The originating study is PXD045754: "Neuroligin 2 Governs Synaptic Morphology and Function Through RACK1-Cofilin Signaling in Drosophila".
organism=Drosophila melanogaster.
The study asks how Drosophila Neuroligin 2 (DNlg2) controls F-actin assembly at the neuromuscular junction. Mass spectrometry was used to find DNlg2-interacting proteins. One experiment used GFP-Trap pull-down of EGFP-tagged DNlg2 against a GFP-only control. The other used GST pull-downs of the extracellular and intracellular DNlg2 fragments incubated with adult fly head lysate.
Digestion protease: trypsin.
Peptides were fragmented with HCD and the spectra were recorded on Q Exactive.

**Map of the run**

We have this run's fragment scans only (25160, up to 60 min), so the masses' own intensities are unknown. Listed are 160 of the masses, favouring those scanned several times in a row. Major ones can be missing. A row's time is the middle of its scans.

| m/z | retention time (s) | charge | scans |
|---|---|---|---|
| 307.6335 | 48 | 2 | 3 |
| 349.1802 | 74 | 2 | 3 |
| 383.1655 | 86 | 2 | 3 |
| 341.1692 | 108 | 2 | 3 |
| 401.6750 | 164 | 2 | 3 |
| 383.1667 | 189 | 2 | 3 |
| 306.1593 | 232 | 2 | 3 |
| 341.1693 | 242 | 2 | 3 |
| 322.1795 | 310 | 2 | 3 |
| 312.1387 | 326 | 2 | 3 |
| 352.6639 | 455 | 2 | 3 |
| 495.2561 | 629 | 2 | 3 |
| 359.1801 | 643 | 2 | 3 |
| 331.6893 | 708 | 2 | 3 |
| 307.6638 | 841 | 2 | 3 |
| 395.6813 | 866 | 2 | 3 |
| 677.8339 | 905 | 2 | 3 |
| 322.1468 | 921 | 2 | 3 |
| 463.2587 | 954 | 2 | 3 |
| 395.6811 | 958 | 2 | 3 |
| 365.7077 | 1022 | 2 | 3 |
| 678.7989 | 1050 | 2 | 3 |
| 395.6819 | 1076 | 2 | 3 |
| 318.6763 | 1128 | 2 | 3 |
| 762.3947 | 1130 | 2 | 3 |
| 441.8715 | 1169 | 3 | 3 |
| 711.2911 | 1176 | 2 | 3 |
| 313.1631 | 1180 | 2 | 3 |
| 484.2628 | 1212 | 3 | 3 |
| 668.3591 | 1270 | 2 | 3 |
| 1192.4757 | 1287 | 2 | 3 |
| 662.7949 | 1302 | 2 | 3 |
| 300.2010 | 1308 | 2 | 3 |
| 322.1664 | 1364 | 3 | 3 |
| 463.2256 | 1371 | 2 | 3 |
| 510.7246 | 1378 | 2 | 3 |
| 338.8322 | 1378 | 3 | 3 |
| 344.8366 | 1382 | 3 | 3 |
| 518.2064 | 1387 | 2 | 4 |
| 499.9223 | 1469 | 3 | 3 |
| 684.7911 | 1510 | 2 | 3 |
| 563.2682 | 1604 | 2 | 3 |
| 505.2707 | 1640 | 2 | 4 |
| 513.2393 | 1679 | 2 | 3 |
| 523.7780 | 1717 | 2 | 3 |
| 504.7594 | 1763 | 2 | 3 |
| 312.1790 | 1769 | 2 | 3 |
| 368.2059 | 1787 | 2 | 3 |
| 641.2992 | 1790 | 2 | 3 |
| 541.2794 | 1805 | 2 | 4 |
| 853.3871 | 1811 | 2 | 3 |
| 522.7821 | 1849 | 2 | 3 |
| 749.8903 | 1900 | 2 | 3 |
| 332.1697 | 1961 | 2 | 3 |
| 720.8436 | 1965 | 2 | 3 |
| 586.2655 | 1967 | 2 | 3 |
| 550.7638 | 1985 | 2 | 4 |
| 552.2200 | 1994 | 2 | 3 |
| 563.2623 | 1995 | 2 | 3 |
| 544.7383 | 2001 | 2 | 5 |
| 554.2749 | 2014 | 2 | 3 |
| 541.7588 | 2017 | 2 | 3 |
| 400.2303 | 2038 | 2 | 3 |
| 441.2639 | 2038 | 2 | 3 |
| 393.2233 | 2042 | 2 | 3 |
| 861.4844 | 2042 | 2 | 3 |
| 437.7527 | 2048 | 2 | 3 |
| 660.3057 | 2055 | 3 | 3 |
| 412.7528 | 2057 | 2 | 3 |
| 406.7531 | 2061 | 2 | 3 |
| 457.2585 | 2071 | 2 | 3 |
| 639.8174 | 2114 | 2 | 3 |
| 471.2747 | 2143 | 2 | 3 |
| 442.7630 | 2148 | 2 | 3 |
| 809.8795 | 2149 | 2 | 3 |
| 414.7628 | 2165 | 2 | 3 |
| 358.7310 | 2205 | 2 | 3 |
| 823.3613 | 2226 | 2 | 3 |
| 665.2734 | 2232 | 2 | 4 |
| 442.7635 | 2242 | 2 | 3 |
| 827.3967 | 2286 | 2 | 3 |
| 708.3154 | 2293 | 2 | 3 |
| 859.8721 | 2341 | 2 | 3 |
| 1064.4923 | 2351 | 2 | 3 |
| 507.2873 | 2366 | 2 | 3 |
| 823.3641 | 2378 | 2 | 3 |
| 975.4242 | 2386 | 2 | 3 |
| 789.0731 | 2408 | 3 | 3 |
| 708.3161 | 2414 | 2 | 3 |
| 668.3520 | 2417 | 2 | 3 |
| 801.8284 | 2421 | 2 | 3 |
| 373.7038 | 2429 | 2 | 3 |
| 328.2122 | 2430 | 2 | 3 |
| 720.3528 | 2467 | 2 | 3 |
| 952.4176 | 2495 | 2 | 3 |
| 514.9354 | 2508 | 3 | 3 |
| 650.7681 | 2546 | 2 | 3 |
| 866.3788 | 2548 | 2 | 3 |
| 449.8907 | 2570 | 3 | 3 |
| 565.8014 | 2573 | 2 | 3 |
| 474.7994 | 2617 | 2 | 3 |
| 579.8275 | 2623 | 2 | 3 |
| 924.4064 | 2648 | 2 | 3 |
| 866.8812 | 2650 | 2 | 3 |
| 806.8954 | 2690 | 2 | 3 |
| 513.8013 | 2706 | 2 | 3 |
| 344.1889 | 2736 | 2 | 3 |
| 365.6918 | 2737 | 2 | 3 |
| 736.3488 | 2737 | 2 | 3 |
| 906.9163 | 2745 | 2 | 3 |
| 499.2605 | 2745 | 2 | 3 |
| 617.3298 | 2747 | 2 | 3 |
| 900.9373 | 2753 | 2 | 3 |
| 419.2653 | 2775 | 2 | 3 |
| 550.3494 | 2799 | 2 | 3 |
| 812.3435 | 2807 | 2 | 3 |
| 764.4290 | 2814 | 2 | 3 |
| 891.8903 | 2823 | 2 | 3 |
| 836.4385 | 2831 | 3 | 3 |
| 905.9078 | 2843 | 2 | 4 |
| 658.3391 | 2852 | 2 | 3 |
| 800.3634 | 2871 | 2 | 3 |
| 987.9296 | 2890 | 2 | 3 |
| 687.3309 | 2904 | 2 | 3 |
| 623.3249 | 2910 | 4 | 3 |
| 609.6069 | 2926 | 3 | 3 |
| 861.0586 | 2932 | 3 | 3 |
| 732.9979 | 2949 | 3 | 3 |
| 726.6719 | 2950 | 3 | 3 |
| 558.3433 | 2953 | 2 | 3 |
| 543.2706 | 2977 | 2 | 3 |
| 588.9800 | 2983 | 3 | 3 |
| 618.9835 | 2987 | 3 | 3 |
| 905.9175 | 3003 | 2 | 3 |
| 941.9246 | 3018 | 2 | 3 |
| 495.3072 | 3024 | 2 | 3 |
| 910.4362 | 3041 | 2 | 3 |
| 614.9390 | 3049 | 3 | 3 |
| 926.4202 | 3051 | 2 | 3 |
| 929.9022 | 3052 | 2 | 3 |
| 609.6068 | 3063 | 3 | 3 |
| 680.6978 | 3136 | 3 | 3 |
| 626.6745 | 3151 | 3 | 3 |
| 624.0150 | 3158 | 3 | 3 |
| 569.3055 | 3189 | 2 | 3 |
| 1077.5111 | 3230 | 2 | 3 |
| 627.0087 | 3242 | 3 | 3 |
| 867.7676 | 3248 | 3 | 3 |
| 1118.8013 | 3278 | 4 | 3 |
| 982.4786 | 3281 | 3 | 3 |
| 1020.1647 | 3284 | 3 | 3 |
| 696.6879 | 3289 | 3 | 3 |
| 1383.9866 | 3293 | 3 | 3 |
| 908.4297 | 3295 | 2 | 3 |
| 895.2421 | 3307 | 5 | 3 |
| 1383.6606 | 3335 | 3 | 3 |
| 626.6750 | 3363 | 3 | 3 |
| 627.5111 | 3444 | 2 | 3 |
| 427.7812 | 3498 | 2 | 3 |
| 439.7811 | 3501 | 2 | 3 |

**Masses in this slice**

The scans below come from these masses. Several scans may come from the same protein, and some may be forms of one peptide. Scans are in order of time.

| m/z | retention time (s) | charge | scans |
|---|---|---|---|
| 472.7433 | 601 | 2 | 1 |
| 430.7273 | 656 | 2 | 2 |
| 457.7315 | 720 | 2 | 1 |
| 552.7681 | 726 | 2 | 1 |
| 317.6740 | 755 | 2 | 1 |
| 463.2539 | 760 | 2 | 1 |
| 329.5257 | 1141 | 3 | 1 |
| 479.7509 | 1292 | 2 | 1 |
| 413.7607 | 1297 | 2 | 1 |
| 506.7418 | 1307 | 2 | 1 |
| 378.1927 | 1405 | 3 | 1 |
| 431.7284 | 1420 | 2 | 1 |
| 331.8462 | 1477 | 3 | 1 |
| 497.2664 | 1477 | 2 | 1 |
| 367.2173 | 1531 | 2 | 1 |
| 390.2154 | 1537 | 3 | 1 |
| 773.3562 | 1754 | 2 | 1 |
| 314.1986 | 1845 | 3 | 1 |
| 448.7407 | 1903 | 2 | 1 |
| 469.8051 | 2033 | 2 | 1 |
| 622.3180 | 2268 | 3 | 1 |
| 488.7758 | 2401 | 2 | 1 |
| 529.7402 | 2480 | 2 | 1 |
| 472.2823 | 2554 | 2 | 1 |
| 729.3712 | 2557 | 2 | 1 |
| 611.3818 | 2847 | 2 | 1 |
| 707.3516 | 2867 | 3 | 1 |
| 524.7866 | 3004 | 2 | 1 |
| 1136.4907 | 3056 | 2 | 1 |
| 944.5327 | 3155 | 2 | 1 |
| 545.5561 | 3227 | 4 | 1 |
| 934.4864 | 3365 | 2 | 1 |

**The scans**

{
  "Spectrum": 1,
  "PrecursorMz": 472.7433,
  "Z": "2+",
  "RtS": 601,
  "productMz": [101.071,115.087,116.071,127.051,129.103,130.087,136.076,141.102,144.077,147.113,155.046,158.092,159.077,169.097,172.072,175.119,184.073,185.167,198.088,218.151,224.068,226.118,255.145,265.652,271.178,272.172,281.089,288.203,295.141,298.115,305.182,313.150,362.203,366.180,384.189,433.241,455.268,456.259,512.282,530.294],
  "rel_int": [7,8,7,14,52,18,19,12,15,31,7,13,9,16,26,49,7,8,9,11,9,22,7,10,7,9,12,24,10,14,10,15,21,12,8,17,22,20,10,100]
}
Top hit: NGSGVPAGSAK, 99%
Peaks accounted for:
129.103: y1-H2O+
130.087: y1-NH3+
141.102: int(PA-CO)
144.077: a2+
147.113: y1+
155.046: b2-NH3+
159.077: int(SA)
169.097: int(PA)
172.072: b2+
218.151: y2+
226.118: int(PAG)
265.652: y6++
298.115: b4-H2O+
305.182: y3+
313.150: int(PAGS)
362.203: y4+
384.189: int(PAGSA)
433.241: y5+
512.282: y6-H2O+
530.294: y6+

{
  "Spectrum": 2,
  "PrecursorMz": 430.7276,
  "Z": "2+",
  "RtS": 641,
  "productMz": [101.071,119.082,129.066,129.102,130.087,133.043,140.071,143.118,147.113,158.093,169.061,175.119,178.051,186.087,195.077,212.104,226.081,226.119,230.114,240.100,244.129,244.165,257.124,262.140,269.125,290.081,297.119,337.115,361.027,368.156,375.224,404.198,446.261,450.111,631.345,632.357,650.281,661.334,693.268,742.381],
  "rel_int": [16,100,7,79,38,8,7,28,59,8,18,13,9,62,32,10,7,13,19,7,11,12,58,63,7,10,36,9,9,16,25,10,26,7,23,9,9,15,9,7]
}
Top hit: TQGQALDK, 90%; alternatively TQNAAIDK, 10%
Peaks accounted for, assuming the first:
101.071: imm Q
129.102: y1-H2O+
130.087: y1-NH3+
147.113: y1+
212.104: b2-H2O+
230.114: b2+
244.129: y2-H2O+
257.124: int(GQA)
262.140: y2+
269.125: b3-H2O+
375.224: y3+
446.261: y4+
631.345: y6+

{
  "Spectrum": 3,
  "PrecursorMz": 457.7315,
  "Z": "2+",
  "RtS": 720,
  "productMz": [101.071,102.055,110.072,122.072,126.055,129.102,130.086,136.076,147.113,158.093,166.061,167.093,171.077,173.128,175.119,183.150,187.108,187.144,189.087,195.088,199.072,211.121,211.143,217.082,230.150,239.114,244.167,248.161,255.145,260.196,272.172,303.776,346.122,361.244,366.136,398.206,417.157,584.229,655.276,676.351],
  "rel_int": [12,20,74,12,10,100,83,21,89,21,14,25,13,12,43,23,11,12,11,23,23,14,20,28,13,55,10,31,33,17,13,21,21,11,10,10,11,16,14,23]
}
Top hit: THSEEALK, 98%
Peaks accounted for:
102.055: imm E
110.072: imm H
129.102: y1-H2O+
130.086: y1-NH3+
147.113: y1+
211.121: a2+
239.114: b2+
260.196: y2+
346.122: int(SEE)
398.206: y7-H2O++
584.229: b5+
655.276: b6+
676.351: y6+

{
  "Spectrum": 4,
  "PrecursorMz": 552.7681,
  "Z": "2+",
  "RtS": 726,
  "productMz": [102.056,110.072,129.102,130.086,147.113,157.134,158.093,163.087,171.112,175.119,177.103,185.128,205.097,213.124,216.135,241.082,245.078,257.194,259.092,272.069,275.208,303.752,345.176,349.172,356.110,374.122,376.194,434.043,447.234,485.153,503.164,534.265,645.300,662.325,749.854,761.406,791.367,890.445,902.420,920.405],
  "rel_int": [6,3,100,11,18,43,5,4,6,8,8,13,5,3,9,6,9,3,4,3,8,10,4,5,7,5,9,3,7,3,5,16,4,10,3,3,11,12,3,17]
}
Top hit: AIEEQSAGGSR, 99%
Peaks accounted for:
102.056: imm E
157.134: a2+
158.093: y1-NH3+
175.119: y1+
185.128: b2+
376.194: y4+
447.234: y5+
534.265: y6+
645.300: y7-NH3+
662.325: y7+
791.367: y8+
920.405: y9+

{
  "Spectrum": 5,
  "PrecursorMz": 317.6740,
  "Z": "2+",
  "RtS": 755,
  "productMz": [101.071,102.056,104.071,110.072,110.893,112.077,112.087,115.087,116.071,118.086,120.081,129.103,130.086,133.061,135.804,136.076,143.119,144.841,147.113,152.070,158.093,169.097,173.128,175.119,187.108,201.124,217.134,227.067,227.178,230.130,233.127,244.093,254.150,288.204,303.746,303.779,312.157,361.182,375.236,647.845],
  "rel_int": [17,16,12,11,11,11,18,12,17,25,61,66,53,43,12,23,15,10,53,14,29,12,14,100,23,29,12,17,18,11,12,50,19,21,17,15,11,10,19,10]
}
Top hit: no peptide assigned

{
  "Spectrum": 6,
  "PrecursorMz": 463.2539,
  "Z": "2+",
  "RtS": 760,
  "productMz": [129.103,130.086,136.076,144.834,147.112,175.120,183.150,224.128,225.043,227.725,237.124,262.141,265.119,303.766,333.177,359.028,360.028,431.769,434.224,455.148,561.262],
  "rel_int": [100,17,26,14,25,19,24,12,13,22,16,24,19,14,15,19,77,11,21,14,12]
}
Top hit: KVTYTADK, 99%
Peaks accounted for:
129.103: y1-H2O+
130.086: y1-NH3+
136.076: imm Y
147.112: y1+
262.141: y2+
333.177: y3+
434.224: y4+

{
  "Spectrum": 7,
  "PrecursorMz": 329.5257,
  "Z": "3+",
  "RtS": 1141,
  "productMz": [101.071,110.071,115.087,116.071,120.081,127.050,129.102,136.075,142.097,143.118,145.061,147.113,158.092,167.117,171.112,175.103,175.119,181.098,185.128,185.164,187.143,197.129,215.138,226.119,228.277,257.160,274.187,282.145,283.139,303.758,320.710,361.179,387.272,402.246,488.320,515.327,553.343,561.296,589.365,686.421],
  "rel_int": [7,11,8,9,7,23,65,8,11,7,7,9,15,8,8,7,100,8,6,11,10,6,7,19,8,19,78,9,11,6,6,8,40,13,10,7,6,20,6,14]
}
Top hit: GDKPTTIVR, 99%
Peaks accounted for:
145.061: a2+
158.092: y1-NH3+
175.119: y1+
187.143: int(TI-CO)
197.129: int(TI-H2O)
215.138: int(TI)
257.160: y2-NH3+
274.187: y2+
283.139: b3-H2O+
387.272: y3+
488.320: y4+
589.365: y5+
686.421: y6+

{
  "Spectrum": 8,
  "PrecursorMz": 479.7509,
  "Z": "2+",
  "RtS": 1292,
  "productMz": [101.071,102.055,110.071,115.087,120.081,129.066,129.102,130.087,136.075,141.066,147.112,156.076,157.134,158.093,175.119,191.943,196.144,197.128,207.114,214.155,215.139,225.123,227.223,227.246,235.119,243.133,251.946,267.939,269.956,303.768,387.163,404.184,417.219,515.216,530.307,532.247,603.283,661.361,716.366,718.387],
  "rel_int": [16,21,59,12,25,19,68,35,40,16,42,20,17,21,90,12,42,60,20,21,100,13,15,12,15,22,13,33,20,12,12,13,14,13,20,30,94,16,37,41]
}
Top hit: ELIAQNDR, 99%
Peaks accounted for:
101.071: imm Q
102.055: a1+
158.093: y1-NH3+
175.119: y1+
215.139: a2+
225.123: b2-H2O+
243.133: b2+
387.163: y3-NH3+
404.184: y3+
515.216: y4-NH3+
532.247: y4+
603.283: y5+
716.366: y6+

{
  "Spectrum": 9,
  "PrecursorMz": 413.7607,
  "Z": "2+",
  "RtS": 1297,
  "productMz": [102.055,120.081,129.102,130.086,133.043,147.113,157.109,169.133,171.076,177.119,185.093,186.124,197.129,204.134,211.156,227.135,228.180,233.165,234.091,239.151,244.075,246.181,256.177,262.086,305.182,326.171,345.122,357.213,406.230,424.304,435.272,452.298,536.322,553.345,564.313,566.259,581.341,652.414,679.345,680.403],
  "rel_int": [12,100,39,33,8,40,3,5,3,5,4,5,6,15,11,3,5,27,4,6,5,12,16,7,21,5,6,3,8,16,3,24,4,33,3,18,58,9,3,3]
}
Top hit: RVPVEVK, 75%; alternatively another sequence or form, 25%
Peaks accounted for:
102.055: imm E
129.102: y1-H2O+
130.086: y1-NH3+
147.113: y1+
169.133: int(VP-CO)
197.129: int(VP)
228.180: a2+
239.151: b2-NH3+
246.181: y2+
256.177: b2+
326.171: int(PVE)
357.213: y3-H2O+
424.304: a4+
435.272: b4-NH3+
452.298: b4+
553.345: a5+
564.313: b5-NH3+
581.341: b5+
652.414: a6+
680.403: b6+
Further peaks fit a co-eluting peptide: FIC(+57.02)TTGK/2 at m/z 413.71, with y2+ 204.134, y3+ 305.182, y4+ 406.230, y5+ 566.259, y6+ 679.345

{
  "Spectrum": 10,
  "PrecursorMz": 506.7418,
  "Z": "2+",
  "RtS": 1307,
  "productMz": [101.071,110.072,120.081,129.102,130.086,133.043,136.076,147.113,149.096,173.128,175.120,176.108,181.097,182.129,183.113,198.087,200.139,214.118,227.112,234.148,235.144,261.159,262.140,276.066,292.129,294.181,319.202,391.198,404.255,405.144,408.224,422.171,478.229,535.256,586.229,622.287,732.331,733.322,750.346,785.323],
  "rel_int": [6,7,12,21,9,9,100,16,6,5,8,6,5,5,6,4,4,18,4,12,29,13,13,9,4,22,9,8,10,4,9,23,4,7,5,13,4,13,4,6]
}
Top hit: VYQSLC(+57.02)DK, 99%
Peaks accounted for:
101.071: imm Q
129.102: y1-H2O+
130.086: y1-NH3+
133.043: imm C(cam)
136.076: imm Y
147.113: y1+
235.144: a2+
262.140: y2+
276.066: int(C(+57.02)D)
292.129: int(YQ)
391.198: b3+
405.144: y3-NH3+
422.171: y3+
478.229: b4+
535.256: y4+
622.287: y5+
732.331: y6-H2O+
750.346: y6+

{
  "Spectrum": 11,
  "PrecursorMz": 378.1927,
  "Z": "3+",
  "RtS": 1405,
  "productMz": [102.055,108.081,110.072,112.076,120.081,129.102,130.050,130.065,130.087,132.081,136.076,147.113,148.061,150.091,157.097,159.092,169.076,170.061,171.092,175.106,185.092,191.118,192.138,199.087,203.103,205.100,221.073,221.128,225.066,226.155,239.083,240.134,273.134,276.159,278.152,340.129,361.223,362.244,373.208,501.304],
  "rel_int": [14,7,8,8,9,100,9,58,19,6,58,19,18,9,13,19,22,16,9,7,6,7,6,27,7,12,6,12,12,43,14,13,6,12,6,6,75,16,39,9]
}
Top hit: NWTTEKPKE, 90%
Peaks accounted for:
102.055: imm E
130.050: y1-H2O+
148.061: y1+
159.092: imm W
273.134: a2+
276.159: y2+
278.152: y7+++
373.208: y3+
501.304: y4+

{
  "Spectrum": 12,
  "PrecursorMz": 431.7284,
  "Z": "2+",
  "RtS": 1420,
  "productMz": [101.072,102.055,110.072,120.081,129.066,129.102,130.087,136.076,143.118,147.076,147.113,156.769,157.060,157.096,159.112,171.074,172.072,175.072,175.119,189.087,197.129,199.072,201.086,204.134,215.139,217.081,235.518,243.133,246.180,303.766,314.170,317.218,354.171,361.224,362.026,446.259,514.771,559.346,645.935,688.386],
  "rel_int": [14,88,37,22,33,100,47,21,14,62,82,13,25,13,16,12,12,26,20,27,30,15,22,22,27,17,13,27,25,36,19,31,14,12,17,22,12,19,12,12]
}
Top hit: SSELEAVK, 99%
Peaks accounted for:
102.055: imm E
129.102: y1-H2O+
130.087: y1-NH3+
147.076: a2+
147.113: y1+
157.060: b2-H2O+
175.072: b2+
246.180: y2+
314.170: int(LEA)
317.218: y3+
446.259: y4+
559.346: y5+
688.386: y6+

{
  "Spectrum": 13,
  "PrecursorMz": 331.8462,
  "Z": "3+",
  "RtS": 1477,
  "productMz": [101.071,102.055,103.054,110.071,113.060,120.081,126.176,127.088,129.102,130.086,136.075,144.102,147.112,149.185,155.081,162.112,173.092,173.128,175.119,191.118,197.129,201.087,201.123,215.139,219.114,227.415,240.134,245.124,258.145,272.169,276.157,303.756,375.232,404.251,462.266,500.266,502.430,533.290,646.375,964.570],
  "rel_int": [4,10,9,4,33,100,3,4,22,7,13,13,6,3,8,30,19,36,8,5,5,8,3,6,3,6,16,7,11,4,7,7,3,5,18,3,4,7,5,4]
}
Top hit: FAELEKEK, 99%
Peaks accounted for:
102.055: imm E
120.081: imm F
129.102: y1-H2O+
130.086: y1-NH3+
147.112: y1+
191.118: a2+
219.114: b2+
258.145: y2-H2O+
276.157: y2+
404.251: y3+
533.290: y4+
646.375: y5+

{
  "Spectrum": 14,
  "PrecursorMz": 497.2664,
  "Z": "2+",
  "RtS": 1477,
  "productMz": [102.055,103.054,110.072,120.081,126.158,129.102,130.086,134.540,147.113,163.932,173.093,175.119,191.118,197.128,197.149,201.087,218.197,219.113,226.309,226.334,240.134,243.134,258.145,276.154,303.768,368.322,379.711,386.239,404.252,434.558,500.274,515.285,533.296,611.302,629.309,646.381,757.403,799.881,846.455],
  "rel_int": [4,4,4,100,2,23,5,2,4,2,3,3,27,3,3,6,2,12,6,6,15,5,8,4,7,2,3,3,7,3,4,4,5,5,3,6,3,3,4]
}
Same neutral mass as scan 13, in a different charge state and at about the same time. Shared peaks include scan 13's b2+, y1+, y2+, y3+, y4+ and y5+.
Top hit: FAELEKEK, 99%
Peaks accounted for:
102.055: imm E
120.081: imm F
129.102: y1-H2O+
130.086: y1-NH3+
147.113: y1+
173.093: int(AE-CO)
191.118: a2+
201.087: int(AE)
219.113: b2+
243.134: int(EL)
258.145: y2-H2O+
276.154: y2+
386.239: y3-H2O+
404.252: y3+
500.274: int(ELEK)
515.285: y4-H2O+
533.296: y4+
646.381: y5+
757.403: y6-H2O+
846.455: y7+

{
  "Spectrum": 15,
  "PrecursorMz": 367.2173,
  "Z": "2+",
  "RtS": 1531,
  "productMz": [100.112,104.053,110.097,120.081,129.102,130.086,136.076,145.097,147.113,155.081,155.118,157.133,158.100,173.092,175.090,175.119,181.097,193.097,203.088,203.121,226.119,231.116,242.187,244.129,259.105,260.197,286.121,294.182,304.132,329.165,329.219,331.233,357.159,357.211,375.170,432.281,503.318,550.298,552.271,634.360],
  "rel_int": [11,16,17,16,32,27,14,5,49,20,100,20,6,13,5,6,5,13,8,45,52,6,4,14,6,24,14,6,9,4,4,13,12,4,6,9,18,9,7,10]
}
Top hit: VMATALK, 99%
Peaks accounted for:
104.053: imm M
129.102: y1-H2O+
130.086: y1-NH3+
147.113: y1+
203.121: a2+
226.119: int(ATA-H2O)
231.116: b2+
242.187: y2-H2O+
244.129: int(ATA)
260.197: y2+
286.121: int(MAT-H2O)
304.132: int(MAT)
331.233: y3+
357.211: int(ATAL)
375.170: int(MATA)
432.281: y4+
503.318: y5+
634.360: y6+

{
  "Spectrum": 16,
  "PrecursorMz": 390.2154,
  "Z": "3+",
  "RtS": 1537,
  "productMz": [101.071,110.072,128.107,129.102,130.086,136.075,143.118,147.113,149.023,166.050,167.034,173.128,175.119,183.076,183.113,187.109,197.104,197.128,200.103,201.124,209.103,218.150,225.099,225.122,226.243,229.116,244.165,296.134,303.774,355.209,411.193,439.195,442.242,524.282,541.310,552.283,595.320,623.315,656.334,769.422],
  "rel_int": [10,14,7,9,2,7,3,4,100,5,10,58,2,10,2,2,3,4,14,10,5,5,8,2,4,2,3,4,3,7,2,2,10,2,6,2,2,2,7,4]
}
Top hit: TVAQLDVSHAK, 99%
Peaks accounted for:
101.071: imm Q
110.072: imm H
129.102: y1-H2O+
130.086: y1-NH3+
147.113: y1+
173.128: a2+
183.113: b2-H2O+
201.124: b2+
218.150: y2+
244.165: a3+
296.134: int(SHA)
355.209: y3+
439.195: int(DVSH)
442.242: y4+
524.282: y5-NH3+
541.310: y5+
656.334: y6+
769.422: y7+

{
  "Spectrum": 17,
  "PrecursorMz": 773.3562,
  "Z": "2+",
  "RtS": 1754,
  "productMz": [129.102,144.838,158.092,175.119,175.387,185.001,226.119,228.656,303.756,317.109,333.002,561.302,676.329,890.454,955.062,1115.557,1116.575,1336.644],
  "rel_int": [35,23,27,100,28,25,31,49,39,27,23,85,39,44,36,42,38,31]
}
Top hit: SDNNPQTIDTGIDR, 90%
Peaks accounted for:
158.092: y1-NH3+
175.119: y1+
226.119: int(PQ)
317.109: b3+
561.302: y5+
676.329: y6+
890.454: y8+
1115.557: y10+

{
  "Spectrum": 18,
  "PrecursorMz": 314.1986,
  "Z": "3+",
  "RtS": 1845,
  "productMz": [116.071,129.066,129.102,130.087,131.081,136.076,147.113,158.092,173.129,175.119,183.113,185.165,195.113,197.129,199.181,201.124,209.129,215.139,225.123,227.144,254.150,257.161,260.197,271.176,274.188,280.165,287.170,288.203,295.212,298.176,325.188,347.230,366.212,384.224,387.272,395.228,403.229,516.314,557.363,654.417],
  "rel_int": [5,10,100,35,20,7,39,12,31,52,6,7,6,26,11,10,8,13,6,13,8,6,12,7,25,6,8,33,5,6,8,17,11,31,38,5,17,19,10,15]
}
Top hit: SAKPPLSLK, 99%
Peaks accounted for:
129.102: y1-H2O+
130.087: y1-NH3+
131.081: a2+
147.113: y1+
260.197: y2+
280.165: int(PLS-H2O)
287.170: b3+
298.176: int(PLS)
347.230: y3+
366.212: b4-H2O+
384.224: b4+
395.228: int(PPLS)
557.363: y5+
654.417: y6+

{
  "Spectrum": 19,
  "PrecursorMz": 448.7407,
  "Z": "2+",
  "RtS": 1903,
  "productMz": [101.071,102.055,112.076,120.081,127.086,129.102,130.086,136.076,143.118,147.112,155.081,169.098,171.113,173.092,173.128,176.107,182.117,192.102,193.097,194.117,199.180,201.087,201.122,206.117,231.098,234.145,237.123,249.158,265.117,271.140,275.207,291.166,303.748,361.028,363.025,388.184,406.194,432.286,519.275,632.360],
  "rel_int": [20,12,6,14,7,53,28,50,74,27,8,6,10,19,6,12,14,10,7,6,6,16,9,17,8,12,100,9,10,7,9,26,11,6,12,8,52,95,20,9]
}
Top hit: TYILN(+0.98)GSK, 99%
Peaks accounted for:
129.102: y1-H2O+
130.086: y1-NH3+
136.076: imm Y
147.112: y1+
234.145: y2+
237.123: a2+
265.117: b2+
291.166: y3+
388.184: y4-H2O+
406.194: y4+
519.275: y5+
632.360: y6+

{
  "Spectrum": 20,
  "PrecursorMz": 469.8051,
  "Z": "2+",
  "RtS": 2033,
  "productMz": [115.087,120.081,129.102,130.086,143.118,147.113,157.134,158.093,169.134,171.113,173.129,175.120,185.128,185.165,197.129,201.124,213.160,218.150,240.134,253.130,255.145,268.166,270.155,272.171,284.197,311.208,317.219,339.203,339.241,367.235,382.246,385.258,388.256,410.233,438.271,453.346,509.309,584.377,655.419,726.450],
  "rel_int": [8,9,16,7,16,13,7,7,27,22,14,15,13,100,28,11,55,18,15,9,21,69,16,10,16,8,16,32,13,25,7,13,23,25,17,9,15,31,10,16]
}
Top hit: VLAAPVAVAK, 99%
Peaks accounted for:
129.102: y1-H2O+
130.086: y1-NH3+
147.113: y1+
185.165: a2+
201.124: y2-NH3+
213.160: b2+
218.150: y2+
240.134: int(AAP)
268.166: int(APV)
284.197: b3+
317.219: y3+
339.203: int(AAPV)
367.235: int(PVAV)
388.256: y4+
438.271: int(PVAVA)
584.377: y6+
655.419: y7+
726.450: y8+

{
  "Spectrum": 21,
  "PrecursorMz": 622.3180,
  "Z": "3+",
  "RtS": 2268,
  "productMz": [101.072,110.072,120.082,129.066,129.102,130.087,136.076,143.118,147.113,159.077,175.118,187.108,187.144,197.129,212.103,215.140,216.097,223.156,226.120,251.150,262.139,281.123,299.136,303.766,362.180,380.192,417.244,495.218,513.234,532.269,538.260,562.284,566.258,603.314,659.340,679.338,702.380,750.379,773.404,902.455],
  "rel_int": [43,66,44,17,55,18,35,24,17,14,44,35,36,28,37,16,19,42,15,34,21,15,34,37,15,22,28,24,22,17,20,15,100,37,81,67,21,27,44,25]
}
Top hit: HIEDAIASQQLPNSVDK, 99%
Peaks accounted for:
101.072: imm Q
110.072: imm H
129.102: y1-H2O+
130.087: y1-NH3+
147.113: y1+
159.077: int(AS)
187.108: int(SV)
212.103: int(PN)
216.097: int(SQ)
223.156: a2+
251.150: b2+
262.139: y2+
281.123: int(PNS-H2O)
299.136: int(PNS)
362.180: b3-H2O+
380.192: b3+
495.218: b4+
513.234: int(PNSVD)
538.260: b10-H2O++
562.284: y5+
566.258: b5+
659.340: y6+
679.338: b6+
750.379: b7+

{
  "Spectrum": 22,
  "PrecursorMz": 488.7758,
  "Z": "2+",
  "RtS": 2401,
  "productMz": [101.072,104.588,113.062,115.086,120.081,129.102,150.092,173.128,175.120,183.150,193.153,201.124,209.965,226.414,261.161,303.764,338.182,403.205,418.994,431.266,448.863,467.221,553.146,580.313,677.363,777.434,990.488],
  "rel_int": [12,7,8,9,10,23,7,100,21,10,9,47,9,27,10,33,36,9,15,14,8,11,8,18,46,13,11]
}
Top hit: TVVPLEYR, 99%
Peaks accounted for:
173.128: a2+
175.120: y1+
201.124: b2+
338.182: y2+
467.221: y3+
580.313: y4+
677.363: y5+

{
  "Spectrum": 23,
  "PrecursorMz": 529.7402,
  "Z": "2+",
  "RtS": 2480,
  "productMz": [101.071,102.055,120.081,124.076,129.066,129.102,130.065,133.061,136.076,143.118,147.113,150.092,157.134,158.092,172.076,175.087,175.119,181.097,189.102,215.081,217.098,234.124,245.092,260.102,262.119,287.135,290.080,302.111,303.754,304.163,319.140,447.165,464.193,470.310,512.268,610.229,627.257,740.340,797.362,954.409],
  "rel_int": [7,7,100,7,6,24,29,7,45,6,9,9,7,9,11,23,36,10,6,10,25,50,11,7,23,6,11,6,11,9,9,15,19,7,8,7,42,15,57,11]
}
Top hit: NFGLYC(+57.02)ER, 99%
Peaks accounted for:
102.055: imm E
120.081: imm F
136.076: imm Y
158.092: y1-NH3+
175.119: y1+
234.124: a2+
245.092: b2-NH3+
262.119: b2+
287.135: y2-NH3+
290.080: int(C(+57.02)E)
302.111: b3-NH3+
304.163: y2+
319.140: b3+
447.165: y3-NH3+
464.193: y3+
610.229: y4-NH3+
627.257: y4+
740.340: y5+
797.362: y6+

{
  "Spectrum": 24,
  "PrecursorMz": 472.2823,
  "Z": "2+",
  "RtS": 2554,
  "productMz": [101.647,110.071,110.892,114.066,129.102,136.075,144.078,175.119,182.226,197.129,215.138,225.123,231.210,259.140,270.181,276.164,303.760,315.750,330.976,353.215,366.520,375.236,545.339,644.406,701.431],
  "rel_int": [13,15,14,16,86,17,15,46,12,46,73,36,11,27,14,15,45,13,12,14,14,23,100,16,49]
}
Top hit: ELGVGLVTR, 99%
Peaks accounted for:
175.119: y1+
215.138: a2+
225.123: b2-H2O+
259.140: y2-NH3+
270.181: int(LGV)
276.164: y2+
375.236: y3+
545.339: y5+
644.406: y6+
701.431: y7+

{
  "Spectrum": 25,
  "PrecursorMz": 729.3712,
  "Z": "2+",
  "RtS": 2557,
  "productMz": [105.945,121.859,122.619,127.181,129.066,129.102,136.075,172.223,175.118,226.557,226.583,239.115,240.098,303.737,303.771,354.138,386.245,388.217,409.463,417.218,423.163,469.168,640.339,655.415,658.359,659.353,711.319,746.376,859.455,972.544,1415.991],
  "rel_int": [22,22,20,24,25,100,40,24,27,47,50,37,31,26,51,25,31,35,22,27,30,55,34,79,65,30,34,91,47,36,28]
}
Top hit: QQNDLLSLENQR, 99%
Peaks accounted for:
175.118: y1+
239.115: b2-H2O+
240.098: b2-NH3+
354.138: b3-NH3+
417.218: y3+
469.168: b4-NH3+
746.376: y6+
859.455: y7+
972.544: y8+

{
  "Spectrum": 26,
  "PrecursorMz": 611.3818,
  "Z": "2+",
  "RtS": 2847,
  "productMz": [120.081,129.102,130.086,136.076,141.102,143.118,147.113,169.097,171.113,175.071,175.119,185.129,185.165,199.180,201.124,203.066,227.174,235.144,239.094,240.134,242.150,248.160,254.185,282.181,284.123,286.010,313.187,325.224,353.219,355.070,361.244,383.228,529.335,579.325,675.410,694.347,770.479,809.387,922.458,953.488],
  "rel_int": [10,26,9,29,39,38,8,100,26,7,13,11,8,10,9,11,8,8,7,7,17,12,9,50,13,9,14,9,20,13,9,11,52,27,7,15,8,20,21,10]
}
Top hit: PALAVAAVPAITK, 99%
Peaks accounted for:
129.102: y1-H2O+
130.086: y1-NH3+
141.102: a2+
143.118: int(AV-CO)
147.113: y1+
169.097: b2+
171.113: int(AV)
185.129: int(AL)
242.150: int(AVA)
248.160: y2+
254.185: a3+
282.181: b3+
313.187: int(AVAA)
325.224: a4+
353.219: b4+
361.244: y3+
383.228: int(PAIT)
529.335: y5+
675.410: b8-H2O+
770.479: y8+

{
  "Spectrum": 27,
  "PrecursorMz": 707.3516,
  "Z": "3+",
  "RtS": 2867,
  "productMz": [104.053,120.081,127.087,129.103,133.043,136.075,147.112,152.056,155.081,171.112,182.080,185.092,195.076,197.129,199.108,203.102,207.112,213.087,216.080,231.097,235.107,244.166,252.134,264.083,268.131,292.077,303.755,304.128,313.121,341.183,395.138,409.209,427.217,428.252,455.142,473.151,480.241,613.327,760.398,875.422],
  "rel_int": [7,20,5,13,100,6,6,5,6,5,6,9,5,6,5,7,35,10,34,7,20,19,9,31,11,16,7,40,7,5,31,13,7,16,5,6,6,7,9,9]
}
Top hit: ETITAPTSLTTEDFANPSPK, 90%
Peaks accounted for:
120.081: imm F
129.103: y1-H2O+
147.112: y1+
203.102: a2+
213.087: b2-H2O+
231.097: b2+
244.166: y2+
427.217: b4-H2O+
428.252: y4+
760.398: y7+
875.422: y8+

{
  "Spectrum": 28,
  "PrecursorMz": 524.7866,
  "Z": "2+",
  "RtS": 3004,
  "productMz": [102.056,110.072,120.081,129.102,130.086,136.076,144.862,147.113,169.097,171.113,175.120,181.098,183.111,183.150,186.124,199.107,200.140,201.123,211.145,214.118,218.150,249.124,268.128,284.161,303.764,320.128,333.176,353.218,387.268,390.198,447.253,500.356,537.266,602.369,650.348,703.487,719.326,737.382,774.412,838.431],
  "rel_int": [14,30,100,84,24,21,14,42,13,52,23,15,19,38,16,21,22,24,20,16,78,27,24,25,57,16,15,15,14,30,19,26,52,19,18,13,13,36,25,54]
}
Top hit: LPTSLFGDAK, 99%
Peaks accounted for:
120.081: imm F
129.102: y1-H2O+
130.086: y1-NH3+
147.113: y1+
171.113: int(PT-CO)
181.098: int(PT-H2O)
183.150: a2+
199.107: int(PT)
200.140: y2-H2O+
201.123: y2-NH3+
211.145: b2+
218.150: y2+
333.176: y3+
390.198: y4+
537.266: y5+
650.348: y6+
737.382: y7+
838.431: y8+

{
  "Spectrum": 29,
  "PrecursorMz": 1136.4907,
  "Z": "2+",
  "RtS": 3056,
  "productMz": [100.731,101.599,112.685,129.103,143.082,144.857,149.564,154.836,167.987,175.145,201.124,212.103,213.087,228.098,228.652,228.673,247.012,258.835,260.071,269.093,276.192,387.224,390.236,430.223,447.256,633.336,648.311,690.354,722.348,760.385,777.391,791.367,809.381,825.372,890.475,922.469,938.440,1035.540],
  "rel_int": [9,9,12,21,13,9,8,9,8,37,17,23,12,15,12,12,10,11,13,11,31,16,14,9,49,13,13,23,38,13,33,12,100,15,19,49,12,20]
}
Top hit: no confident match

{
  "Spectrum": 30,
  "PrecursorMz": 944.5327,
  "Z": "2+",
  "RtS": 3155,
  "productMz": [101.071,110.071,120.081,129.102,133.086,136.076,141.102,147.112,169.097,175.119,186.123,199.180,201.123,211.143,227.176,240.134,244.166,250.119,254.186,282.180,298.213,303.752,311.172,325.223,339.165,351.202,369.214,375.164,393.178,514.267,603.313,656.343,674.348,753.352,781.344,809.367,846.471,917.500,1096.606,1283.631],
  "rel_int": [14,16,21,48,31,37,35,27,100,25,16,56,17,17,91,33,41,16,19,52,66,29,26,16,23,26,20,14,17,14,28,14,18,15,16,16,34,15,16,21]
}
Top hit: LLAAPAISYAAPAISYAPK, 90%
Peaks accounted for:
129.102: y1-H2O+
136.076: imm Y
147.112: y1+
199.180: a2+
227.176: b2+
240.134: int(AAP)
244.166: y2+
282.180: int(PAI)
298.213: b3+
311.172: int(AAPA)
369.214: int(PAIS)
393.178: int(SYAA)
603.313: int(PAISYA)
846.471: y8+
917.500: y9+

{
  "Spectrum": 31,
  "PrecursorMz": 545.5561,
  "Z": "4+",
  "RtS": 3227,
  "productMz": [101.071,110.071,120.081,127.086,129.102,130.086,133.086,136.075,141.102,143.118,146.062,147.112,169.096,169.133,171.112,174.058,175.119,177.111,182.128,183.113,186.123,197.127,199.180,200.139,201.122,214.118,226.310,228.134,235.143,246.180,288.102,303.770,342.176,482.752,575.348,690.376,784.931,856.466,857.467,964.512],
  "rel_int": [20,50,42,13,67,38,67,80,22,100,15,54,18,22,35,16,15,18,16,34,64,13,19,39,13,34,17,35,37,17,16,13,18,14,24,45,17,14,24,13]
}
Top hit: AVNVQVPVHVDRPYPVYVK, 60%; alternatively another sequence or form, 40%
Peaks accounted for:
101.071: imm Q
110.071: imm H
129.102: y1-H2O+
130.086: y1-NH3+
136.075: imm Y
143.118: a2+
147.112: y1+
171.112: b2+
246.180: y2+
342.176: int(NVQ)
784.931: y13++

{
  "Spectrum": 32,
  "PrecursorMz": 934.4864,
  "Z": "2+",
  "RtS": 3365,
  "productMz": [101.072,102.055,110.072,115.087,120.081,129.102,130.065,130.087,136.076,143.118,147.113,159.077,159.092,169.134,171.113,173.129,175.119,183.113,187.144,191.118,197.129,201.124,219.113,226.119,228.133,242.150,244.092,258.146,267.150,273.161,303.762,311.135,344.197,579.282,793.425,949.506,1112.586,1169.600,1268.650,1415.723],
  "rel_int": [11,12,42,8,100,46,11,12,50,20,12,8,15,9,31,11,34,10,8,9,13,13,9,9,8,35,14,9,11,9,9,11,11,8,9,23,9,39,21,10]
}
Top hit: no confident match

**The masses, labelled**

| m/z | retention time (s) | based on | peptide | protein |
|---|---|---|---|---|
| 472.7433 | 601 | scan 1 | NGSGVPAGSAK | Isochorismatase domain-containing protein 1 (Q9W127) |
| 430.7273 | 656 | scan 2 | TQGQALDK | Mdh1 |
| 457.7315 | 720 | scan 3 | THSEEALK | LanB1 |
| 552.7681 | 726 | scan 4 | AIEEQSAGGSR | rhea |
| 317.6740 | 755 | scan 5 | unlabelled | - |
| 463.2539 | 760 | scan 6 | KVTYTADK | IP07124p (Q4V5H9) |
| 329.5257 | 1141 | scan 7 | GDKPTTIVR | fabp |
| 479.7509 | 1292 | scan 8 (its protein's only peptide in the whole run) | ELIAQNDR | zip (rests on one peptide) |
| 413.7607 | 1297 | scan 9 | RVPVEVK (uncertain) | Vajk3, if the peptide is right |
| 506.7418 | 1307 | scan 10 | VYQSLC(+57.02)DK | Hibadh |
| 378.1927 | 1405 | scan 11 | NWTTEKPKE | ND-B14.7 |
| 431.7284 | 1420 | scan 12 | SSELEAVK | RE58741p (Q32KE8) |
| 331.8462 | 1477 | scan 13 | FAELEKEK | RpL27A |
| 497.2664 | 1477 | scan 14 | FAELEKEK | RpL27A |
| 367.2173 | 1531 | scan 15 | VMATALK | ATPsynO |
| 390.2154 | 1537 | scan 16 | TVAQLDVSHAK | Isochorismatase domain-containing protein 1 (Q9W127) |
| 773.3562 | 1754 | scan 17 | SDNNPQTIDTGIDR | RE58741p (Q32KE8) |
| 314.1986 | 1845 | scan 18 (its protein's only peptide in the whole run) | SAKPPLSLK | ND-ACP (rests on one peptide) |
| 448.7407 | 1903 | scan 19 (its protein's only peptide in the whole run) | TYILN(+0.98)GSK | glutaryl-CoA dehydrogenase (ETF) (Q9VMC6) (rests on one peptide) |
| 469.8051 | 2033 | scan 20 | VLAAPVAVAK | IP07124p (Q4V5H9) |
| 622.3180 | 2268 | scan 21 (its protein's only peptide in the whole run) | HIEDAIASQQLPNSVDK | Large ribosomal subunit protein mL37 (B3DNM7) (rests on one peptide) |
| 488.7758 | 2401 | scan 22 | TVVPLEYR | Cyp6a20 |
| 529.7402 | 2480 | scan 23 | NFGLYC(+57.02)ER | Got1 |
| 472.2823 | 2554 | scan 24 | ELGVGLVTR | fabp |
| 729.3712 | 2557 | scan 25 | QQNDLLSLENQR | RE58741p (Q32KE8) |
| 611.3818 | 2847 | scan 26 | PALAVAAVPAITK | IP07124p (Q4V5H9) |
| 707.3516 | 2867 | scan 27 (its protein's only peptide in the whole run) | ETITAPTSLTTEDFANPSPK | NP15.6 (rests on one peptide) |
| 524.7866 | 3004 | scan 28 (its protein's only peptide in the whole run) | LPTSLFGDAK | Adipose-secreted signaling protein (Q9VSK4) (rests on one peptide) |
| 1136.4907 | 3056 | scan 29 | unlabelled | - |
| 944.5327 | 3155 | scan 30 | LLAAPAISYAAPAISYAPK | IP07124p (Q4V5H9) |
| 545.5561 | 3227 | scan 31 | AVNVQVPVHVDRPYPVYVK (uncertain) | Vajk3, if the peptide is right |
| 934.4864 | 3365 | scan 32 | unlabelled | - |

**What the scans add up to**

- Scans 1 and 16: 2 peptides of Isochorismatase domain-containing protein 1 (Dmel\CG3663, Q9W127). These scans cover residues 65-75 and 197-207 of its 208 residues.
- Scans 6, 20, 26 and 30: 4 peptides of IP07124p (CG15008, Q4V5H9). These scans cover residues 65-93, 147-154 and 175-187 of its 202 residues.
- Scans 7 and 24: 2 peptides of Fatty acid-binding protein, muscle (fabp, Q8INK3). These scans cover residues 22-30 and 97-105 of its 157 residues.
- Scans 12, 17 and 25: 3 peptides of RE58741p (CG3532, Q32KE8). These scans cover residues 272-285, 613-620 and 836-847 of its 1135 residues.